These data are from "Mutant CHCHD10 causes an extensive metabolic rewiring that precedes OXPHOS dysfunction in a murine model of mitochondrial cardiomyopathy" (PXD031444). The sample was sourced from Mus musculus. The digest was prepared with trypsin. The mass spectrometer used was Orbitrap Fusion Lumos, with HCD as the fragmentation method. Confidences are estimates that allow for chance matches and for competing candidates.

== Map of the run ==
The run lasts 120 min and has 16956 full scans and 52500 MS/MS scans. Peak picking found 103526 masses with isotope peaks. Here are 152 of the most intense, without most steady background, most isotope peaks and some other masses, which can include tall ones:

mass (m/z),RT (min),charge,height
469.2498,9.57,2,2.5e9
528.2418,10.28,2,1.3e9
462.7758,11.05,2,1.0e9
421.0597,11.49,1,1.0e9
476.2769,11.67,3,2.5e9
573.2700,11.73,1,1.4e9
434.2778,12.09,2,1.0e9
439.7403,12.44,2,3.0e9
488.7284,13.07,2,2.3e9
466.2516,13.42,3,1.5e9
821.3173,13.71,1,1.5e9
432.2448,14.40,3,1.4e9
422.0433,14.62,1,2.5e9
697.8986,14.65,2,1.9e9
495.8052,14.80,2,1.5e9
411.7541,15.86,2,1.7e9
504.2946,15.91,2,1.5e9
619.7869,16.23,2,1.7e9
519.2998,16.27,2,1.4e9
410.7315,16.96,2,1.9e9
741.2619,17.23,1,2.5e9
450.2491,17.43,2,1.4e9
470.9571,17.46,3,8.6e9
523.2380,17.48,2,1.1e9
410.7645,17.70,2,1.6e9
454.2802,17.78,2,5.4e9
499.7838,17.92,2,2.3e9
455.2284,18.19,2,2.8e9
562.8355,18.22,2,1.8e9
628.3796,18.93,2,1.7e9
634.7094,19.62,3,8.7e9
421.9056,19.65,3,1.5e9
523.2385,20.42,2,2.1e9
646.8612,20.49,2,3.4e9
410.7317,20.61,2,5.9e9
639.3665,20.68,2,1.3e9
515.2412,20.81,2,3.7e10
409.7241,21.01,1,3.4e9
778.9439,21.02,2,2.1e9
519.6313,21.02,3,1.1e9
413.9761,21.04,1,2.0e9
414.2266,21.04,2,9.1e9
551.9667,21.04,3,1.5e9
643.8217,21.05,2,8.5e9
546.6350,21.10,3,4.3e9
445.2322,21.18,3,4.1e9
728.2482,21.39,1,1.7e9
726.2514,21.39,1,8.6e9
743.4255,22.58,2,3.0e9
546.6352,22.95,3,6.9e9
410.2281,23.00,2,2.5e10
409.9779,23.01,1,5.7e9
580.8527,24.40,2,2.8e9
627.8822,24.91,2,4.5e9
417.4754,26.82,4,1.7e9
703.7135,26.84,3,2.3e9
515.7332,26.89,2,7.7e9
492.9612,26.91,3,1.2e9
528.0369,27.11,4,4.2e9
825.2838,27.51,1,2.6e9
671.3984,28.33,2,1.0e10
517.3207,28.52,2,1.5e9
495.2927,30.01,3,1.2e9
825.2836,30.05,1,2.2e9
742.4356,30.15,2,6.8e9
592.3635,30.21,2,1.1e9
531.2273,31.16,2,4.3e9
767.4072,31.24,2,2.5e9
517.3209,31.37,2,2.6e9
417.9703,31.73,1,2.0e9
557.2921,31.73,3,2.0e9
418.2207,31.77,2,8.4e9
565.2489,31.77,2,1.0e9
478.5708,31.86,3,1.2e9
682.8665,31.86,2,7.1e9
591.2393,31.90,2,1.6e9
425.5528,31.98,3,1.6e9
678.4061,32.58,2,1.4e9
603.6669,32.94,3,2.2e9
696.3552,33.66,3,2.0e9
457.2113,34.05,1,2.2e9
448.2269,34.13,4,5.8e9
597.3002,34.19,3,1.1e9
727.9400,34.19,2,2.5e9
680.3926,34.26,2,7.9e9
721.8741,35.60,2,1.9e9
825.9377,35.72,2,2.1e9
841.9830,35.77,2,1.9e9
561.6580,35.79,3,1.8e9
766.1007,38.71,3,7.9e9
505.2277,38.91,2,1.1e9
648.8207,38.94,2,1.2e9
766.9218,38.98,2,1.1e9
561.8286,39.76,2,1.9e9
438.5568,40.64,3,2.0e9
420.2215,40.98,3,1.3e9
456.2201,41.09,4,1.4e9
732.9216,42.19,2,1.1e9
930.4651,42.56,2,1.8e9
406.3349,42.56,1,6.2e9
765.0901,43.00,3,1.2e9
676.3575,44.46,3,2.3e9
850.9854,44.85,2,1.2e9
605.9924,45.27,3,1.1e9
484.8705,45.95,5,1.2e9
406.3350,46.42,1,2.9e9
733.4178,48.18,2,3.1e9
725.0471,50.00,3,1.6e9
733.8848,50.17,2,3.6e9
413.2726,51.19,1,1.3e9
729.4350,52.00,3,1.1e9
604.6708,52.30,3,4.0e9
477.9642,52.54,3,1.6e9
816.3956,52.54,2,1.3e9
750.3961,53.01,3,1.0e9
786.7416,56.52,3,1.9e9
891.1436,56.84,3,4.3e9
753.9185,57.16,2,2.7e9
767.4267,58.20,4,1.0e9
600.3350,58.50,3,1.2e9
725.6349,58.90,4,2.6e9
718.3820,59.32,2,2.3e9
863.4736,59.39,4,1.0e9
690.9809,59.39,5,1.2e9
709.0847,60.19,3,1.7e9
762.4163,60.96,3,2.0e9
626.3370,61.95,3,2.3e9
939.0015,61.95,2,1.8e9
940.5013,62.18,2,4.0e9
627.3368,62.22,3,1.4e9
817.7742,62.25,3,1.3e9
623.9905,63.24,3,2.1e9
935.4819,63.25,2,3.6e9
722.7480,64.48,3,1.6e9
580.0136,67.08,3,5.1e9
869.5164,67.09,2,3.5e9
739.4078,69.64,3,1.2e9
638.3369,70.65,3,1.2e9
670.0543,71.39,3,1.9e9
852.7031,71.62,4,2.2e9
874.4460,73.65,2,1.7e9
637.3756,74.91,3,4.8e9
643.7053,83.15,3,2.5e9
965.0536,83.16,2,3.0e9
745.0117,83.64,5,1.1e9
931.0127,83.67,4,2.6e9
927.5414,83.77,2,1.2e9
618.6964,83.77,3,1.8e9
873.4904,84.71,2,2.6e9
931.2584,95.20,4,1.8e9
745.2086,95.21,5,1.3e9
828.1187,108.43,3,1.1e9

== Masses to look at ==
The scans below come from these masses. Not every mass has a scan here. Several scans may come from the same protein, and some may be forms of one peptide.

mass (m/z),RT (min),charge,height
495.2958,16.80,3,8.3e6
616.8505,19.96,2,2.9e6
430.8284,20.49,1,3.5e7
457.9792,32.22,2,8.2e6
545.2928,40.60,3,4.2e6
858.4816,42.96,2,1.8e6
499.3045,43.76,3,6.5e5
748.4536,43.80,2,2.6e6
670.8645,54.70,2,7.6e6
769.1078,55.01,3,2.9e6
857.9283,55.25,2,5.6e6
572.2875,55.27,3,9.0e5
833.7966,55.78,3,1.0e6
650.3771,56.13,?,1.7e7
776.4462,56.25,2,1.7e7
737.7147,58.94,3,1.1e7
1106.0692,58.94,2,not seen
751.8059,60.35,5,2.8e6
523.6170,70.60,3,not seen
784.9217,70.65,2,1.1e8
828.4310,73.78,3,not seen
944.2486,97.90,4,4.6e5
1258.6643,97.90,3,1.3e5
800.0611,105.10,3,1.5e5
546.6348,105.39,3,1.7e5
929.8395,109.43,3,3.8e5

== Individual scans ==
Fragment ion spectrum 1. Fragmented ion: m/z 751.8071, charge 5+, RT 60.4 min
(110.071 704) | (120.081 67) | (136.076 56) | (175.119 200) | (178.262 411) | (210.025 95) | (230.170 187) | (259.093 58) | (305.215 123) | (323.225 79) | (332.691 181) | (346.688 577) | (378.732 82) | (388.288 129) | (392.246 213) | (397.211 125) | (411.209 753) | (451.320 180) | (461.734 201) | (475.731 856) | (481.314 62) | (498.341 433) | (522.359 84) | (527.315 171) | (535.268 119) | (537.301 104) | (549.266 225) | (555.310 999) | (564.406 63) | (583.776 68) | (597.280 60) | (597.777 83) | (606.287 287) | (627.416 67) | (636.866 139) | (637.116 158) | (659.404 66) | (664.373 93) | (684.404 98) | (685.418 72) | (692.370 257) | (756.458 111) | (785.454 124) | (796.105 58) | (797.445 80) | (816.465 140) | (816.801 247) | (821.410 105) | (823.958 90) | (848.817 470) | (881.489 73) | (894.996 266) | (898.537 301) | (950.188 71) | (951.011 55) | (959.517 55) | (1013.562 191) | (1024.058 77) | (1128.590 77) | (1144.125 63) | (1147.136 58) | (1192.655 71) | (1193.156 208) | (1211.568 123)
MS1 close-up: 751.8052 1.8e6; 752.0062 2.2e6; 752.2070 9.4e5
Possible peptides:
#1 (tmtpro)-SYHEEFNPPK(tmtpro)EPMK(tmtpro)DDITGEPLIR [almost certain]
Protein: Adenylate kinase 2, mitochondrial (Ak2, Q9WTP6)
Ions assigned:
110.071 → imm(H)
120.081 → imm(F)
136.076 → imm(Y)
175.119 → y1
259.093 → EE internal
305.215 → cleaved tag
346.688 → b3²⁺
392.246 → b1
397.211 → GEPL internal
411.209 → b4²⁺
475.731 → b5²⁺
481.314 → y4-NH3
498.341 → y4
527.315 → a2
537.301 → b2-H2O
549.266 → b6²⁺
555.310 → b2
597.280 → b7-H2O²⁺
597.777 → b7-NH3²⁺
606.287 → b7²⁺
627.416 → PPK(tmtpro) internal
659.404 → PK(tmtpro)E internal
664.373 → a3
684.404 → y6
692.370 → b3
756.458 → PPK(tmtpro)E internal
785.454 → y7
816.465 → y16³⁺
816.801 → y16³⁺+i
821.410 → b4
848.817 → y17³⁺
894.996 → y13²⁺
898.537 → y8
951.011 → y14-NH3²⁺
959.517 → y14²⁺
1013.562 → y9
1128.590 → y10
1211.568 → b7

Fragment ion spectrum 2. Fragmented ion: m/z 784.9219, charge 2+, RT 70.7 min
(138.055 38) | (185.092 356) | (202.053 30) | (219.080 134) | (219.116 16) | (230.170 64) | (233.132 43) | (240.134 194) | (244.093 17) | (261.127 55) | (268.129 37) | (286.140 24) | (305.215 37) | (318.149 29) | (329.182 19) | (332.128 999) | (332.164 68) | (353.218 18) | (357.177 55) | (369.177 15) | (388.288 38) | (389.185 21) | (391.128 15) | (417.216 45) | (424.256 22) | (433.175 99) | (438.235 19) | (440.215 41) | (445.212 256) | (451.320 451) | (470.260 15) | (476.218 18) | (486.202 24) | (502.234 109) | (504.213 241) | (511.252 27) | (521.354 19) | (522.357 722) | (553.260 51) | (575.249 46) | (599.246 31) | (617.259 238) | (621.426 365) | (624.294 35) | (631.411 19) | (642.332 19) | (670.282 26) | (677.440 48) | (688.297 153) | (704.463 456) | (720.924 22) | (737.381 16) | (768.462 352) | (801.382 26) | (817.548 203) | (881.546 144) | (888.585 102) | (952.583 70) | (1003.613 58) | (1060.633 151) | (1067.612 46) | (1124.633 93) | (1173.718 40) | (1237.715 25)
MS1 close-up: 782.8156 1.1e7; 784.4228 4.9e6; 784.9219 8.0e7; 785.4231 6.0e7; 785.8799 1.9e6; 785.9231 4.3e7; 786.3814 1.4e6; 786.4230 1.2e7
Possible peptides:
#1 (ac)-AAM(ox)LGDAIM(ox)VAK(tmtpro) [almost certain]
Protein: Atypical kinase COQ8A, mitochondrial (Coq8a, Q60936)
Ions assigned:
185.092 → b2
219.080 → AM(ox) internal
233.132 → M(ox)L-CO internal
244.093 → GDA internal
261.127 → M(ox)L internal
268.129 → b3-CH4SO
286.140 → LGD internal
305.215 → cleaved tag
318.149 → M(ox)LG internal
332.128 → b3
332.164 → AM(ox)L internal
357.177 → LGDA internal
389.185 → AM(ox)LG internal
417.216 → a4
433.175 → M(ox)LGD internal
438.235 → b5-CH4SO
445.212 → b4
451.320 → y1
502.234 → b5
522.357 → y2
553.260 → b6-CH4SO
599.246 → b6-H2O
617.259 → b6
621.426 → y3
670.282 → b7-H2O
688.297 → b7
704.463 → y4-CH4SO
737.381 → b8-CH4SO
768.462 → y4
801.382 → b8
817.548 → y5-CH4SO
881.546 → y5
888.585 → y6-CH4SO
952.583 → y6
1003.613 → y7-CH4SO
1060.633 → y8-CH4SO
1067.612 → y7
1124.633 → y8
1173.718 → y9-CH4SO
1237.715 → y9

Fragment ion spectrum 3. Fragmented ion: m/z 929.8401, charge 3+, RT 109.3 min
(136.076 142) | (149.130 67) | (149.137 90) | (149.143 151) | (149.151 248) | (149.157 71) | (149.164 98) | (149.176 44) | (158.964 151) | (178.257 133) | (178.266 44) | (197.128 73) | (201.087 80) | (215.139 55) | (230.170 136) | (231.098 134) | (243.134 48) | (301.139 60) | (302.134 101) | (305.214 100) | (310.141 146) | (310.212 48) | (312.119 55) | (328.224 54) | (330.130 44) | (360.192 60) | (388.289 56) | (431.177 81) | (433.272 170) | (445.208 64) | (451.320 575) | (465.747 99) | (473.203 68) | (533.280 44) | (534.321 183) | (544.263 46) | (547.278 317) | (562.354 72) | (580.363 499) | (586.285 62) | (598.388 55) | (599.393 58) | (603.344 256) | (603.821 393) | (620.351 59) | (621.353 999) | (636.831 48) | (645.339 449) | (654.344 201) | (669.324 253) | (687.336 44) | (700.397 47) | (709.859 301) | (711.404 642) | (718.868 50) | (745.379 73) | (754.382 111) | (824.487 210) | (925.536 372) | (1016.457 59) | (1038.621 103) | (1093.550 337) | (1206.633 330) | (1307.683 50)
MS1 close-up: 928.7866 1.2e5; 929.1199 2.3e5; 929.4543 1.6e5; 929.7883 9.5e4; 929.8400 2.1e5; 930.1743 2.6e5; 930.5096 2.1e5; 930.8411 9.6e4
Possible peptides:
#1 (tmtpro)-QTSPPDYLTEAELITLMEK(tmtpro) [almost certain]
Protein: DNA topoisomerase 3-beta-1 (Top3b, Q9Z321)
Ions assigned:
136.076 → imm(Y)
197.128 → LT-H2O internal
201.087 → EA internal
215.139 → LT internal
231.098 → TE internal
243.134 → EL internal
302.134 → TEA internal
305.214 → cleaved tag
310.141 → PPD internal
310.212 → LIT-H2O internal
312.119 → EAE-H2O internal
328.224 → LIT internal
330.130 → EAE internal
431.177 → TEAE internal
433.272 → b1
451.320 → y1
473.203 → PPDY internal
534.321 → b2
562.354 → y2-H2O
580.363 → y2
586.285 → PPDYL internal
603.344 → b3-H2O
621.353 → b3
687.336 → PPDYLT internal
700.397 → b4-H2O
711.404 → y3
824.487 → y4
925.536 → y5
1038.621 → y6
1093.550 → b7
1206.633 → b8
1307.683 → b9

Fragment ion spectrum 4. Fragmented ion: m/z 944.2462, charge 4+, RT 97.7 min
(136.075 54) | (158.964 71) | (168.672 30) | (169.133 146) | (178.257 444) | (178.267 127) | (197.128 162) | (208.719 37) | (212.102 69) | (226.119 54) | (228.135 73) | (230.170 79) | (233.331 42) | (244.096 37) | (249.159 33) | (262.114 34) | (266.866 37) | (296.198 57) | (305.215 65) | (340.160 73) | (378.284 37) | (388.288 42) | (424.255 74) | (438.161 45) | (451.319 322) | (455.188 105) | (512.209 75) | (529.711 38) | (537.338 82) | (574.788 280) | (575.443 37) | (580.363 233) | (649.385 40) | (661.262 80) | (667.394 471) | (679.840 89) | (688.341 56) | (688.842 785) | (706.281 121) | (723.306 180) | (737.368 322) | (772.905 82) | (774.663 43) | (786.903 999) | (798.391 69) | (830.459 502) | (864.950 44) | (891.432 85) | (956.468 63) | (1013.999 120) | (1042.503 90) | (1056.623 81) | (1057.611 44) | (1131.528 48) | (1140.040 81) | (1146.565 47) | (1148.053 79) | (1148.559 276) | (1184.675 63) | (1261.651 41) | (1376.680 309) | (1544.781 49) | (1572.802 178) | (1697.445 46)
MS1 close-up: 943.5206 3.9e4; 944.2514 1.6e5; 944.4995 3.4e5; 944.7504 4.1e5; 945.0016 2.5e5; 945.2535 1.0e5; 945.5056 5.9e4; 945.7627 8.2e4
Possible peptides:
#1 (tmtpro)-DRAEWADIDPVPQNDGPNPVVQIIYSEK(tmtpro) [almost certain]
Protein: Protein farnesyltransferase/geranylgeranyltransferase type-1 subunit alpha (Fnta, Q61239)
Ions assigned:
136.075 → imm(Y)
169.133 → PV-CO internal
197.128 → PV internal
212.102 → PN internal
226.119 → PQ internal
228.135 → VQ internal
296.198 → PVV internal
305.215 → cleaved tag
340.160 → PQN internal
424.255 → PVVQ internal
451.319 → y1
455.188 → PQND internal
512.209 → PQNDG internal
537.338 → PVVQI internal
574.788 → b7²⁺
580.363 → y2
649.385 → y3-H2O
667.394 → y3
679.840 → b9-H2O²⁺
688.842 → b9²⁺
737.368 → b10²⁺
786.903 → b11²⁺
830.459 → y4
1013.999 → b15²⁺
1042.503 → b16²⁺
1056.623 → y6
1148.053 → b18²⁺
1148.559 → b7
1184.675 → y7
1261.651 → b8
1376.680 → b9
1572.802 → b11

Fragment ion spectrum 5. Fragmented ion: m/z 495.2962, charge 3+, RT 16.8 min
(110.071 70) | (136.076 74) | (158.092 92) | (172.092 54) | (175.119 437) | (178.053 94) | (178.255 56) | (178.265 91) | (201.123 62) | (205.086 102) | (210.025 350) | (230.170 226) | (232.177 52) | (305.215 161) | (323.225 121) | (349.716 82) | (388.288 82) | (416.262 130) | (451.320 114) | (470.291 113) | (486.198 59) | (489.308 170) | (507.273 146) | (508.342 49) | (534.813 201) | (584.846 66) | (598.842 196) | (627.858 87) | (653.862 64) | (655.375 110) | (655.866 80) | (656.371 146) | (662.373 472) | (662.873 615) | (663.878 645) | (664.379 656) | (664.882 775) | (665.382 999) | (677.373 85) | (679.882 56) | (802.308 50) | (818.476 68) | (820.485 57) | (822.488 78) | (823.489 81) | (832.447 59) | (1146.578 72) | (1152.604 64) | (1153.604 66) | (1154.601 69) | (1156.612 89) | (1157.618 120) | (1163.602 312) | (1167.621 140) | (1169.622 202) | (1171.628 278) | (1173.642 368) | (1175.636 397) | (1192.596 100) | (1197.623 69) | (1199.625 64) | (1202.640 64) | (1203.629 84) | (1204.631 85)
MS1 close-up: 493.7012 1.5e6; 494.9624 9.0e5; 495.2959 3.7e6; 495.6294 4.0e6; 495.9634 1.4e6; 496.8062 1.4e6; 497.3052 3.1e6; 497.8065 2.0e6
Possible peptides:
#1 (tmtpro)-SDK(tmtpro)EQLR [highly likely]
Protein: Cullin-associated NEDD8-dissociated protein 2 (Cand2, Q6ZQ73) (or a close relative)
Ions assigned:
158.092 → y1-NH3
175.119 → y1
305.215 → cleaved tag
416.262 → y3
470.291 → b3²⁺
489.308 → y5²⁺
507.273 → b2
534.813 → b4²⁺
598.842 → b5²⁺

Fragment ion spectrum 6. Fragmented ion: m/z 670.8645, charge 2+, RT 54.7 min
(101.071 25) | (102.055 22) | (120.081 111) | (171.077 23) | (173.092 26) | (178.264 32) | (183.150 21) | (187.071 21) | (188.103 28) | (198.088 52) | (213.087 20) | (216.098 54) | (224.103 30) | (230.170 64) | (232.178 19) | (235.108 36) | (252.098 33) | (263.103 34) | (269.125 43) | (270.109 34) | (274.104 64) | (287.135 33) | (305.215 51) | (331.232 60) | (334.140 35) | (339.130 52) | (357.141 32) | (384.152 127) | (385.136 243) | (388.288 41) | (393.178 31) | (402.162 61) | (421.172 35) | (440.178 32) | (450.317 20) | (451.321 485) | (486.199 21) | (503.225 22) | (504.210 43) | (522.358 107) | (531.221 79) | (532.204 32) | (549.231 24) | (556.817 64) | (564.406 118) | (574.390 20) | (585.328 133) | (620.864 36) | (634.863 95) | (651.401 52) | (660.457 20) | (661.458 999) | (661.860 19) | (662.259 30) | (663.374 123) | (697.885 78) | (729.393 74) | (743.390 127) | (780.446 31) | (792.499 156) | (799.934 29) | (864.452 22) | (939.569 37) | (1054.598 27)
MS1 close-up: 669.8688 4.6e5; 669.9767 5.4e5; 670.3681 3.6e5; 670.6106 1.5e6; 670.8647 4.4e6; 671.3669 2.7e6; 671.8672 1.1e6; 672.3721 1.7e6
Possible peptides:
#1 QSADFMPLK(tmtpro) [almost certain]
Protein: Atypical kinase COQ8A, mitochondrial (Coq8a, Q60936)
Ions assigned:
101.071 → a1
120.081 → imm(F)
187.071 → AD internal
188.103 → a2
198.088 → b2-H2O
216.098 → b2
235.108 → DF-CO internal
263.103 → DF internal
269.125 → b3-H2O
270.109 → b3-NH3
274.104 → SAD internal
287.135 → b3
305.215 → cleaved tag
334.140 → ADF internal
384.152 → b4-H2O
385.136 → b4-NH3
402.162 → b4
421.172 → SADF internal
451.321 → y1
531.221 → b5-H2O
532.204 → b5-NH3
549.231 → b5
564.406 → y2
661.458 → y3
661.860 → prec-H2O²⁺
662.259 → b6-H2O
792.499 → y4
939.569 → y5
1054.598 → y6

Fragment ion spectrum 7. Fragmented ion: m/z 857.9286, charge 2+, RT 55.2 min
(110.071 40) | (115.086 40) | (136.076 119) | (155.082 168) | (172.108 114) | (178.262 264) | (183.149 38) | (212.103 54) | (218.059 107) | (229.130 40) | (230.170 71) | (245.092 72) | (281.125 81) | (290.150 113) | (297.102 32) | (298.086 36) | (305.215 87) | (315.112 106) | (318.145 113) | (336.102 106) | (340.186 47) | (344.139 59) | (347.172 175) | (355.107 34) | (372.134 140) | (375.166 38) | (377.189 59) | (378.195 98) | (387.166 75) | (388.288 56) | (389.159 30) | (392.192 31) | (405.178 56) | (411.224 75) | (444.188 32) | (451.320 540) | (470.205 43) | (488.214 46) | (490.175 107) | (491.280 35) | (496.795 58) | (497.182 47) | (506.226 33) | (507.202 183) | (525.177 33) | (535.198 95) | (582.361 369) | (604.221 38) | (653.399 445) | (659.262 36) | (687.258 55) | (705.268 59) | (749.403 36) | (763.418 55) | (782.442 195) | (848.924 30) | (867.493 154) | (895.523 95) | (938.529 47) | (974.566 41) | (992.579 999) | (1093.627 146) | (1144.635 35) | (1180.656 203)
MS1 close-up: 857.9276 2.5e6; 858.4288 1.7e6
Possible peptides:
#1 C(cam)GPGYSTPLEAMK(tmtpro) [almost certain]
Protein: Methanethiol oxidase (Selenbp1, P17563)
Ions assigned:
136.076 → imm(Y)
155.082 → GP internal
212.103 → GPG internal
218.059 → b2
297.102 → b3-H2O
305.215 → cleaved tag
315.112 → b3
318.145 → PGY internal
340.186 → PLE internal
344.139 → a4
372.134 → b4
375.166 → GPGY internal
405.178 → PGYS internal
411.224 → PLEA internal
451.320 → y1
496.795 → y6²⁺
506.226 → PGYST internal
507.202 → a5
535.198 → b5
582.361 → y2
604.221 → b6-H2O
653.399 → y3
705.268 → b7-H2O
749.403 → y11²⁺
782.442 → y4
848.924 → prec-H2O²⁺
895.523 → y5
974.566 → y6-H2O
992.579 → y6
1093.627 → y7
1180.656 → y8

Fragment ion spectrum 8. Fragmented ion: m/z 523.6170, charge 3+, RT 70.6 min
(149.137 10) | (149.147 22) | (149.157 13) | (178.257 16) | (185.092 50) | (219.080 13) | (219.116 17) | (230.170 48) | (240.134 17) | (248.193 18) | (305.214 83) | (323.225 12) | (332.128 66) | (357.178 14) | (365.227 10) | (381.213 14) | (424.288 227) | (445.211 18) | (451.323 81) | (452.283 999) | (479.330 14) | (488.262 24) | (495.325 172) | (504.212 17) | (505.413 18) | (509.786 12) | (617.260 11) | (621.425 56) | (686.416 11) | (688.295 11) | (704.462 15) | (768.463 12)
The same neutral mass as scan 2, at another charge and at about the same time. Shared peaks include scan 2's b2, b3, b4, b6, b7, y1, y3 and y4.
Possible peptides:
#1 (ac)-AAM(ox)LGDAIM(ox)VAK(tmtpro) [highly likely]
Protein: Atypical kinase COQ8A, mitochondrial (Coq8a, Q60936)
Ions assigned:
185.092 → b2
305.214 → cleaved tag
332.128 → b3
381.213 → b4-CH4SO
445.211 → b4
451.323 → y1
617.260 → b6
621.425 → y3
688.295 → b7
704.462 → y4-CH4SO
768.463 → y4

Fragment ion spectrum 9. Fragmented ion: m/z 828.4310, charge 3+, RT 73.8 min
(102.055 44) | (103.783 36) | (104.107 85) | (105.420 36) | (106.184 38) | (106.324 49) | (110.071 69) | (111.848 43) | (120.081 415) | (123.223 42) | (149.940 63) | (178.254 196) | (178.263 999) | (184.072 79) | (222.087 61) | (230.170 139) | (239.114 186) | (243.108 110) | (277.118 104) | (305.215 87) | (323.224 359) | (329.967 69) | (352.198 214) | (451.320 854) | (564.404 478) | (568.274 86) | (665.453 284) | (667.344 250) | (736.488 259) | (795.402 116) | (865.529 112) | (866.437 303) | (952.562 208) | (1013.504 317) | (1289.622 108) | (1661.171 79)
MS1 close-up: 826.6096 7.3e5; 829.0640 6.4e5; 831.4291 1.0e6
Possible peptides:
#1 THLSEVQAFFENQSEATLK(tmtpro) [almost certain]
Protein: Leucyl-cystinyl aminopeptidase (Lnpep, Q8C129)
Ions assigned:
102.055 → imm(E)
110.071 → imm(H)
120.081 → imm(F)
239.114 → b2
243.108 → NQ internal
277.118 → FE internal
305.215 → cleaved tag
352.198 → b3
451.320 → y1
564.404 → y2
568.274 → b5
665.453 → y3
667.344 → b6
736.488 → y4
795.402 → b7
865.529 → y5
866.437 → b8
952.562 → y6
1013.504 → b9
1289.622 → b11

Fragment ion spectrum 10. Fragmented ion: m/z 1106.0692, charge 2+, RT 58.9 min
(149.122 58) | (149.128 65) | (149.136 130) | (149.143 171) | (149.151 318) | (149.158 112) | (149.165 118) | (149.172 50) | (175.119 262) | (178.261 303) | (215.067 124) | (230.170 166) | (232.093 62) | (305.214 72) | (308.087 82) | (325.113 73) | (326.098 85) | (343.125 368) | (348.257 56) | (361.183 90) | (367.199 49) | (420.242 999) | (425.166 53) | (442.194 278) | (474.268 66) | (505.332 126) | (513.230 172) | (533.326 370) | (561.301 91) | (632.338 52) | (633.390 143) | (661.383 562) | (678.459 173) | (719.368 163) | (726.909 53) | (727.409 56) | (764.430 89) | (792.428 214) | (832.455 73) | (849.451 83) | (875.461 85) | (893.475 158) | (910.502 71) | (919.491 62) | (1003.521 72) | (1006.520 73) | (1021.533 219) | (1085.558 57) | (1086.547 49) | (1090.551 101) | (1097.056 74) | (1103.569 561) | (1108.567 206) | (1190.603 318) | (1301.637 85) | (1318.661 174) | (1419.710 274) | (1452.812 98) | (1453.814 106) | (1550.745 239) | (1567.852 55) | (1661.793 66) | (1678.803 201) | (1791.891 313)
Possible peptides:
#1 (tmtpro)-DIQMTQSPSSLSASLGER [almost certain]
Protein: Immunoglobulin kappa chain variable 9-120 (Igkv9-120, P01639) (or a close relative)
Ions assigned:
175.119 → y1
305.214 → cleaved tag
361.183 → y3
420.242 → b1
474.268 → y4
505.332 → a2
533.326 → b2
561.301 → y5
632.338 → y6
633.390 → a3
661.383 → b3
719.368 → y7
764.430 → a4
792.428 → b4
832.455 → y8
875.461 → b5-H2O
893.475 → b5
919.491 → y9
1003.521 → b6-H2O
1006.520 → y10
1021.533 → b6
1085.558 → y11-H2O
1086.547 → y11-NH3
1090.551 → b7-H2O
1097.056 → prec-H2O²⁺
1103.569 → y11
1108.567 → b7
1190.603 → y12
1301.637 → y13-NH3
1318.661 → y13
1419.710 → y14
1550.745 → y15
1661.793 → y16-NH3
1678.803 → y16
1791.891 → y17

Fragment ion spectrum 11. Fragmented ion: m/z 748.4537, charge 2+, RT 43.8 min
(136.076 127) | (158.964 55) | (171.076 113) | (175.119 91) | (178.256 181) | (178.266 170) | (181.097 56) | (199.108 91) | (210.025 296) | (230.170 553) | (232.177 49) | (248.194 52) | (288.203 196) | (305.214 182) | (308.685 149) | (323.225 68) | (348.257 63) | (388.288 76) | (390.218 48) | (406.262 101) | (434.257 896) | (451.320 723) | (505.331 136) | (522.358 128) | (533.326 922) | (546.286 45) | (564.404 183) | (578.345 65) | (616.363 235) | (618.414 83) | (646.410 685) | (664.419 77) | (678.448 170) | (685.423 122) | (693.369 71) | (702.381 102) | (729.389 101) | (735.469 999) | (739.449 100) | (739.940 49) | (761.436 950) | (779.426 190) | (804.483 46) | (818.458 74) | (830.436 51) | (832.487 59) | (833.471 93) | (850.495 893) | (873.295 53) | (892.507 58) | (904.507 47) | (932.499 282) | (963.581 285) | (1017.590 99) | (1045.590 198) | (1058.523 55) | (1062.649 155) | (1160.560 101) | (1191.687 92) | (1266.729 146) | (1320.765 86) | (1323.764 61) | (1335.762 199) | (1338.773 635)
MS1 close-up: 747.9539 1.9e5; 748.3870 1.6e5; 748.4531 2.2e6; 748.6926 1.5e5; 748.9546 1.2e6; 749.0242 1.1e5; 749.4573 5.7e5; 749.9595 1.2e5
Possible peptides:
#1 (tmtpro)-EVIN(deam)GNIK(tmtpro) [almost certain]
Protein: Eukaryotic translation initiation factor 3 subunit G (Eif3g, Q9Z1D1)
Ions assigned:
305.214 → cleaved tag
406.262 → a1
434.257 → b1
451.320 → y1
505.331 → a2
533.326 → b2
564.404 → y2
618.414 → a3
646.410 → b3
678.448 → y3
735.469 → y4
739.449 → prec-H2O²⁺
739.940 → prec-NH3²⁺
761.436 → b4
818.458 → b5
833.471 → y5-NH3
850.495 → y5
904.507 → a6
932.499 → b6
963.581 → y6
1017.590 → a7
1045.590 → b7
1062.649 → y7

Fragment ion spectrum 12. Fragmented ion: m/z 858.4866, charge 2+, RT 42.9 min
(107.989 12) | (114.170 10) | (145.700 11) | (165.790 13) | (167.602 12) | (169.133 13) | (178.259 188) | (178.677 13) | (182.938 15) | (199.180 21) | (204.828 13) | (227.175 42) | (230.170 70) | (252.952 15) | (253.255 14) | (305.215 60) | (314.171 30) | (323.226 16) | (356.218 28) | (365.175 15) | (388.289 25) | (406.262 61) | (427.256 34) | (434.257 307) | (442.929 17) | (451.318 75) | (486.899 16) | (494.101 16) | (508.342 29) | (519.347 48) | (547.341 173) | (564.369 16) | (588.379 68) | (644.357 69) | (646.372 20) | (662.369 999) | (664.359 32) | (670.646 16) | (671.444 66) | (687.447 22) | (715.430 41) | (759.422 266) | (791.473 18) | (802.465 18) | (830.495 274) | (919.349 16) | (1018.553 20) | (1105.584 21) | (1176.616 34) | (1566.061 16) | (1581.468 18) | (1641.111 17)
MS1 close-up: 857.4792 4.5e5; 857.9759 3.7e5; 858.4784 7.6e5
Possible peptides:
#1 ILEALASSEDVHK(tmtpro) [highly likely]
Protein: Leucyl-cystinyl aminopeptidase (Lnpep, Q8C129)
Ions assigned:
199.180 → a2
227.175 → b2
305.215 → cleaved tag
356.218 → b3
427.256 → b4
451.318 → y1
588.379 → y2
687.447 → y3
802.465 → y4
1018.553 → y6
1105.584 → y7
1176.616 → y8

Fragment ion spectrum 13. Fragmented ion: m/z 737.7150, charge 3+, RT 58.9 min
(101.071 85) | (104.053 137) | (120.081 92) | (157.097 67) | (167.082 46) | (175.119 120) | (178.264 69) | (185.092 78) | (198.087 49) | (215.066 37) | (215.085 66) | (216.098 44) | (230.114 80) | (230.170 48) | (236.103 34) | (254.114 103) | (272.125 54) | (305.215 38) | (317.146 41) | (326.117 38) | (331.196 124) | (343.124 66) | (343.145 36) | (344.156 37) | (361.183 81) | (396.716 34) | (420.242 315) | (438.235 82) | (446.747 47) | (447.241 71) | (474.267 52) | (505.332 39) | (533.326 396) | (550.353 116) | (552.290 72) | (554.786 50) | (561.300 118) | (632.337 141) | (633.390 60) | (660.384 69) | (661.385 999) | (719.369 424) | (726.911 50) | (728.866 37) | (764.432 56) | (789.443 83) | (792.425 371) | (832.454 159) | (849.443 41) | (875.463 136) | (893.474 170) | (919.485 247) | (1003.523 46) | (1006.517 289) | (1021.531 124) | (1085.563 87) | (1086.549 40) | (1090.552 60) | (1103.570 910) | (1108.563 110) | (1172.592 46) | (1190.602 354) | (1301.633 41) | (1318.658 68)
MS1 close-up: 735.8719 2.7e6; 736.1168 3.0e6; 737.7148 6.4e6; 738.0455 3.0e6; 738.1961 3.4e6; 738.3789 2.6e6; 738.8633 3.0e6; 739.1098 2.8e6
Same neutral mass as scan 10, in a different charge state and at about the same time. Recurring here: that scan's y6, y7, y8, y9, y10, y11, y12 and y13.
Possible peptides:
#1 (tmtpro)-DIQMTQSPSSLSASLGER [almost certain]
Protein: Immunoglobulin kappa chain variable 9-120 (Igkv9-120, P01639) (or a close relative)
Ions assigned:
101.071 → imm(Q)
104.053 → imm(M)
157.097 → SP-CO internal
167.082 → SP-H2O internal
175.119 → y1
185.092 → SP internal
198.087 → QS-H2O internal
216.098 → QS internal
230.114 → TQ internal
254.114 → SPS-H2O internal
272.125 → SPS internal
305.215 → cleaved tag
317.146 → TQS internal
344.156 → y3-NH3
361.183 → y3
420.242 → b1
474.267 → y4
505.332 → a2
533.326 → b2
552.290 → y11²⁺
561.300 → y5
632.337 → y6
633.390 → a3
661.385 → b3
719.369 → y7
764.432 → a4
792.425 → b4
832.454 → y8
875.463 → b5-H2O
893.474 → b5
919.485 → y9
1003.523 → b6-H2O
1006.517 → y10
1021.531 → b6
1085.563 → y11-H2O
1086.549 → y11-NH3
1090.552 → b7-H2O
1103.570 → y11
1108.563 → b7
1172.592 → y12-H2O
1190.602 → y12
1301.633 → y13-NH3
1318.658 → y13

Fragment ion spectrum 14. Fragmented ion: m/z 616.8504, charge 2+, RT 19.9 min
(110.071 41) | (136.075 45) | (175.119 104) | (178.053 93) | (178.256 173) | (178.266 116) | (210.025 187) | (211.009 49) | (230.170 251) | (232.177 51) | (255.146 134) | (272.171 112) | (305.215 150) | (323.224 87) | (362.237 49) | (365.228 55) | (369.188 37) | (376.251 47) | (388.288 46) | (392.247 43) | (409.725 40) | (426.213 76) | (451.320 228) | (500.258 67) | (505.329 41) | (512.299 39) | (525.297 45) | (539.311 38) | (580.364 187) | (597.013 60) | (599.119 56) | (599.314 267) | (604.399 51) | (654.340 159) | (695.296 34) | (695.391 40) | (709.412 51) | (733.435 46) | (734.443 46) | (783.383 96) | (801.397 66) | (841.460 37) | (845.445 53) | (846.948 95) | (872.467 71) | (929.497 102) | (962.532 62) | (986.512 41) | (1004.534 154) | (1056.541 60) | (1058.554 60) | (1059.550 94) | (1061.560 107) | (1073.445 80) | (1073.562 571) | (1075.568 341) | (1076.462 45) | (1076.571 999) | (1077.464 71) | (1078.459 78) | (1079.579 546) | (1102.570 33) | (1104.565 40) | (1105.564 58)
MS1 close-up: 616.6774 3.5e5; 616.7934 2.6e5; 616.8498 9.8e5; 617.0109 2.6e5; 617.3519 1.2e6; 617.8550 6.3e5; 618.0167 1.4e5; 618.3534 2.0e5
Possible peptides:
#1 (tmtpro)-SLVENNPR [highly likely]
Protein: Dymeclin (Dym, Q8CHY3)
Ions assigned:
175.119 → y1
255.146 → y2-NH3
272.171 → y2
305.215 → cleaved tag
369.188 → y3-NH3
392.247 → b1
500.258 → y4
505.329 → b2
604.399 → b3
733.435 → b4
841.460 → y7

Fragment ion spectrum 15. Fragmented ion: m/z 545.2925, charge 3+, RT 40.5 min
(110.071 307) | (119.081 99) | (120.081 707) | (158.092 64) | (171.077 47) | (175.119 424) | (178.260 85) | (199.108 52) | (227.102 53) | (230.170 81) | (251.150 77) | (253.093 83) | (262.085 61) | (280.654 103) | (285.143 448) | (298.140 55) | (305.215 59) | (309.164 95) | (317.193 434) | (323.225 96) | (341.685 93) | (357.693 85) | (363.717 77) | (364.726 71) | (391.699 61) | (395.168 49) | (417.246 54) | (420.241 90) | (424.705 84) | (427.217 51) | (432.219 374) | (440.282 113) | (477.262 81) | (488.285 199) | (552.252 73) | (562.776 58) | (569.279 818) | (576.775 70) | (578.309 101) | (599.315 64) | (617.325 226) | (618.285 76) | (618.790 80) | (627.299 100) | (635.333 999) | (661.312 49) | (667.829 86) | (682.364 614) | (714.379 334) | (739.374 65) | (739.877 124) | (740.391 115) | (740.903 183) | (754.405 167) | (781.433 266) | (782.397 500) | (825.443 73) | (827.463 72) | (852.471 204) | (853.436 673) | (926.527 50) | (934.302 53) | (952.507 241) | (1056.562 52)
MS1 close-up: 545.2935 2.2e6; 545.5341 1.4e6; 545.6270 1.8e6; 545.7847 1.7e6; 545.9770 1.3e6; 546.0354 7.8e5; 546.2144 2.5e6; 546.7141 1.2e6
Possible peptides:
#1 (tmtpro)-DGTGFAVIHDAAR [almost certain]
Protein: Cyclin-dependent kinase 4 inhibitor C (Cdkn2c, Q60772)
Ions assigned:
110.071 → imm(H)
120.081 → imm(F)
158.092 → y1-NH3
175.119 → y1
251.150 → IH internal
253.093 → HD internal
285.143 → y5²⁺
305.215 → cleaved tag
317.193 → y3
341.685 → y6²⁺
395.168 → HDAA internal
420.241 → b1
432.219 → y4
477.262 → b2
552.252 → y5-NH3
569.279 → y5
578.309 → b3
617.325 → b4-H2O
635.333 → b4
682.364 → y6
754.405 → a5
781.433 → y7
782.397 → b5
825.443 → a6
852.471 → y8
853.436 → b6
952.507 → b7
1056.562 → y10

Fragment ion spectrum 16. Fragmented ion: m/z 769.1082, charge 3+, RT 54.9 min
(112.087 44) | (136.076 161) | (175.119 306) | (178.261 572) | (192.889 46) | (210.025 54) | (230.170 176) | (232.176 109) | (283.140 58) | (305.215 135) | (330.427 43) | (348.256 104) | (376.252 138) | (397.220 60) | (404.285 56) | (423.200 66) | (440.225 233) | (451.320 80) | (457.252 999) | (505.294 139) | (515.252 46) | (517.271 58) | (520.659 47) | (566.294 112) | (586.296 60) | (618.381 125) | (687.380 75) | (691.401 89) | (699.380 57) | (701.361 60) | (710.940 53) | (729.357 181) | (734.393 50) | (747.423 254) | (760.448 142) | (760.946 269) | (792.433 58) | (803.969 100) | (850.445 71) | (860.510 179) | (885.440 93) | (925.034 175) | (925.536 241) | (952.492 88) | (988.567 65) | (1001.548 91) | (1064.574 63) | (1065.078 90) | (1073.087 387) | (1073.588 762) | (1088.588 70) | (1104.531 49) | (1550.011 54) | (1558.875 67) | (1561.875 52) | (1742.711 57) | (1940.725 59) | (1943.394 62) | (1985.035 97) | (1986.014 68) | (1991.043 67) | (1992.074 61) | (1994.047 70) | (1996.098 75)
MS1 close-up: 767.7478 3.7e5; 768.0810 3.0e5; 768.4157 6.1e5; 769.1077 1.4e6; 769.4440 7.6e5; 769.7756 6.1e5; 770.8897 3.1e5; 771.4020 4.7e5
Possible peptides:
#1 (tmtpro)-AELEIQK(tmtpro)DALEPGQR [almost certain]
Protein: Adenine phosphoribosyltransferase (Aprt, P08030)
Ions assigned:
112.087 → imm(R-NH3)
175.119 → y1
283.140 → PGQ internal
305.215 → cleaved tag
348.256 → a1
376.252 → b1
440.225 → y4-NH3
457.252 → y4
505.294 → b2
586.296 → y5
618.381 → b3
699.380 → y6
710.940 → b7²⁺
747.423 → b4
803.969 → b9²⁺
860.510 → b5
885.440 → y8
925.034 → b11²⁺
925.536 → b11²⁺+i
988.567 → b6

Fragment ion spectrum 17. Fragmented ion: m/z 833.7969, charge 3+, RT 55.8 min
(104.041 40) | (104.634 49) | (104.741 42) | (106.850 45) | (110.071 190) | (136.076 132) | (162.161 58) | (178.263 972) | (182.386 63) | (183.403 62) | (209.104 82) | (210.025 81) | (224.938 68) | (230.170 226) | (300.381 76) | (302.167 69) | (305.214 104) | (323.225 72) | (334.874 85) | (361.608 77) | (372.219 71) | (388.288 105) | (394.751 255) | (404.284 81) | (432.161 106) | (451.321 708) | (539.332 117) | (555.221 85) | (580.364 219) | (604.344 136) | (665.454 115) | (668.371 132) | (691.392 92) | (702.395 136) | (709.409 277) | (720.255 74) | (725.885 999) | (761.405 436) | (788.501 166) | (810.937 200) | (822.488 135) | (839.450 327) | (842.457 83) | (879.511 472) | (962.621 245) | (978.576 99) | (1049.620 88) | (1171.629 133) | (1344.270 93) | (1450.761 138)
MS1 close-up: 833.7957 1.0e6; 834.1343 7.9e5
Possible peptides:
#1 (tmtpro)-VRIDQYQGADAVGLEEK(tmtpro) [almost certain]
Protein: Thioredoxin-like protein 1 (Txnl1, Q8CDN6)
Ions assigned:
136.076 → imm(Y)
305.214 → cleaved tag
394.751 → b4²⁺
404.284 → b1
451.321 → y1
580.364 → y2
604.344 → b7²⁺
668.371 → b9²⁺
691.392 → y3-H2O
709.409 → y3
725.885 → b10²⁺
761.405 → b11²⁺
788.501 → b4
810.937 → b12²⁺
822.488 → y4
839.450 → b13²⁺
879.511 → y5
978.576 → y6
1049.620 → y7
1450.761 → b10

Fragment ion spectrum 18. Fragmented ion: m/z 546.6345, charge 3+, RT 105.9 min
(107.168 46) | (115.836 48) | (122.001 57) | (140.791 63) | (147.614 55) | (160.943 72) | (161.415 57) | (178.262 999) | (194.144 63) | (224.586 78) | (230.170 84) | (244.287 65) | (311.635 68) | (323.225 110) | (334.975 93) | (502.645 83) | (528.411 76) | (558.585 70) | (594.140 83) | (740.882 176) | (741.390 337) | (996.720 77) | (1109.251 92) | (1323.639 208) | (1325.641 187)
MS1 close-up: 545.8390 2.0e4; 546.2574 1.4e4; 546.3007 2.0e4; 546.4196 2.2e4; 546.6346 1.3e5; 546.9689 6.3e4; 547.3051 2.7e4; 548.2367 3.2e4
Possible peptides: unassigned

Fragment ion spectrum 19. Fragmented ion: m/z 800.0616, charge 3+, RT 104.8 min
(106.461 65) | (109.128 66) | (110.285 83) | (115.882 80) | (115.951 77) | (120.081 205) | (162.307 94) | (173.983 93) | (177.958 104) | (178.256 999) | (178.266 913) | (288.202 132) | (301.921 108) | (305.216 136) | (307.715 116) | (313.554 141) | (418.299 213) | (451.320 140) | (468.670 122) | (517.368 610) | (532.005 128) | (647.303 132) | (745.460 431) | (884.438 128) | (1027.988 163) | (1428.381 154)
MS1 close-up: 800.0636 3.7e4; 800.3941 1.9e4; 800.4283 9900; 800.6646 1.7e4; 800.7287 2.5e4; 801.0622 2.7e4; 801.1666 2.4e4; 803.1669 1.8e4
Possible peptides:
#1 (tmtpro)-LVPMVEEFC(cam)NLDDDELR [highly likely]
Protein: Cullin-associated NEDD8-dissociated protein 2 (Cand2, Q6ZQ73)
Ions assigned:
120.081 → imm(F)
288.202 → y2
305.216 → cleaved tag
418.299 → b1
517.368 → b2
647.303 → y5
745.460 → b4

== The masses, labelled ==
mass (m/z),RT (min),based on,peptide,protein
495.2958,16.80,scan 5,(tmtpro)-SDK(tmtpro)EQLR,Cand2 (or a close relative)
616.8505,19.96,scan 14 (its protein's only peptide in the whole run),(tmtpro)-SLVENNPR,Dym (rests on one peptide)
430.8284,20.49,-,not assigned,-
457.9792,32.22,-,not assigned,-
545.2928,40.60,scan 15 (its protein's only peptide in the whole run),(tmtpro)-DGTGFAVIHDAAR,Cdkn2c (rests on one peptide)
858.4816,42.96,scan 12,ILEALASSEDVHK(tmtpro),Lnpep
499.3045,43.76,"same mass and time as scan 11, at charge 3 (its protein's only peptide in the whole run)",(tmtpro)-EVIN(deam)GNIK(tmtpro),Eif3g (rests on one peptide)
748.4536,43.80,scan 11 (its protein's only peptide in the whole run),(tmtpro)-EVIN(deam)GNIK(tmtpro),Eif3g (rests on one peptide)
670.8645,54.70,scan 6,QSADFMPLK(tmtpro),Coq8a
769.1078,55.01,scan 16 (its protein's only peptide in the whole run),(tmtpro)-AELEIQK(tmtpro)DALEPGQR,Aprt (rests on one peptide)
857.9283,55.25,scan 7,C(cam)GPGYSTPLEAMK(tmtpro),Selenbp1
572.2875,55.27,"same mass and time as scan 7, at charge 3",C(cam)GPGYSTPLEAMK(tmtpro),Selenbp1
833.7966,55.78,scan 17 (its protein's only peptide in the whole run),(tmtpro)-VRIDQYQGADAVGLEEK(tmtpro),Txnl1 (rests on one peptide)
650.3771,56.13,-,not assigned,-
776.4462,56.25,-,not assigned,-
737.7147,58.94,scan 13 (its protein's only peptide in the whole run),(tmtpro)-DIQMTQSPSSLSASLGER,Igkv9-120 (or a close relative) (rests on one peptide)
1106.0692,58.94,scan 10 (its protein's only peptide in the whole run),(tmtpro)-DIQMTQSPSSLSASLGER,Igkv9-120 (or a close relative) (rests on one peptide)
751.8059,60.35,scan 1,(tmtpro)-SYHEEFNPPK(tmtpro)EPMK(tmtpro)DDITGEPLIR,Ak2
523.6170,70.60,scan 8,(ac)-AAM(ox)LGDAIM(ox)VAK(tmtpro),Coq8a
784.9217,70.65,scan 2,(ac)-AAM(ox)LGDAIM(ox)VAK(tmtpro),Coq8a
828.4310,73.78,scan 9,THLSEVQAFFENQSEATLK(tmtpro),Lnpep
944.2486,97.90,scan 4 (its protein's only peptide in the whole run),(tmtpro)-DRAEWADIDPVPQNDGPNPVVQIIYSEK(tmtpro),Fnta (rests on one peptide)
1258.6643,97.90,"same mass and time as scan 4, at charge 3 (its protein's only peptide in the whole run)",(tmtpro)-DRAEWADIDPVPQNDGPNPVVQIIYSEK(tmtpro),Fnta (rests on one peptide)
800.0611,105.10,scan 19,(tmtpro)-LVPMVEEFC(cam)NLDDDELR,Cand2
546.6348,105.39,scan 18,not assigned,-
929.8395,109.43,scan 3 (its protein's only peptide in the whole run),(tmtpro)-QTSPPDYLTEAELITLMEK(tmtpro),Top3b (rests on one peptide)

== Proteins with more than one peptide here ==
- Scans 2, 6 and 8: 2 peptides of Atypical kinase COQ8A, mitochondrial (Coq8a, Q60936). These scans cover residues 2-13 and 299-307 of its 645 residues.
- Scans 5 and 19: 2 peptides of Cullin-associated NEDD8-dissociated protein 2 (Cand2, Q6ZQ73). These scans cover residues 97-103 and 259-275 of its 1235 residues. 1 of the peptides could also come from a close relative.
- Scans 9 and 12: 2 peptides of Leucyl-cystinyl aminopeptidase (Lnpep, Q8C129). These scans cover residues 893-905 and 978-996 of its 1025 residues.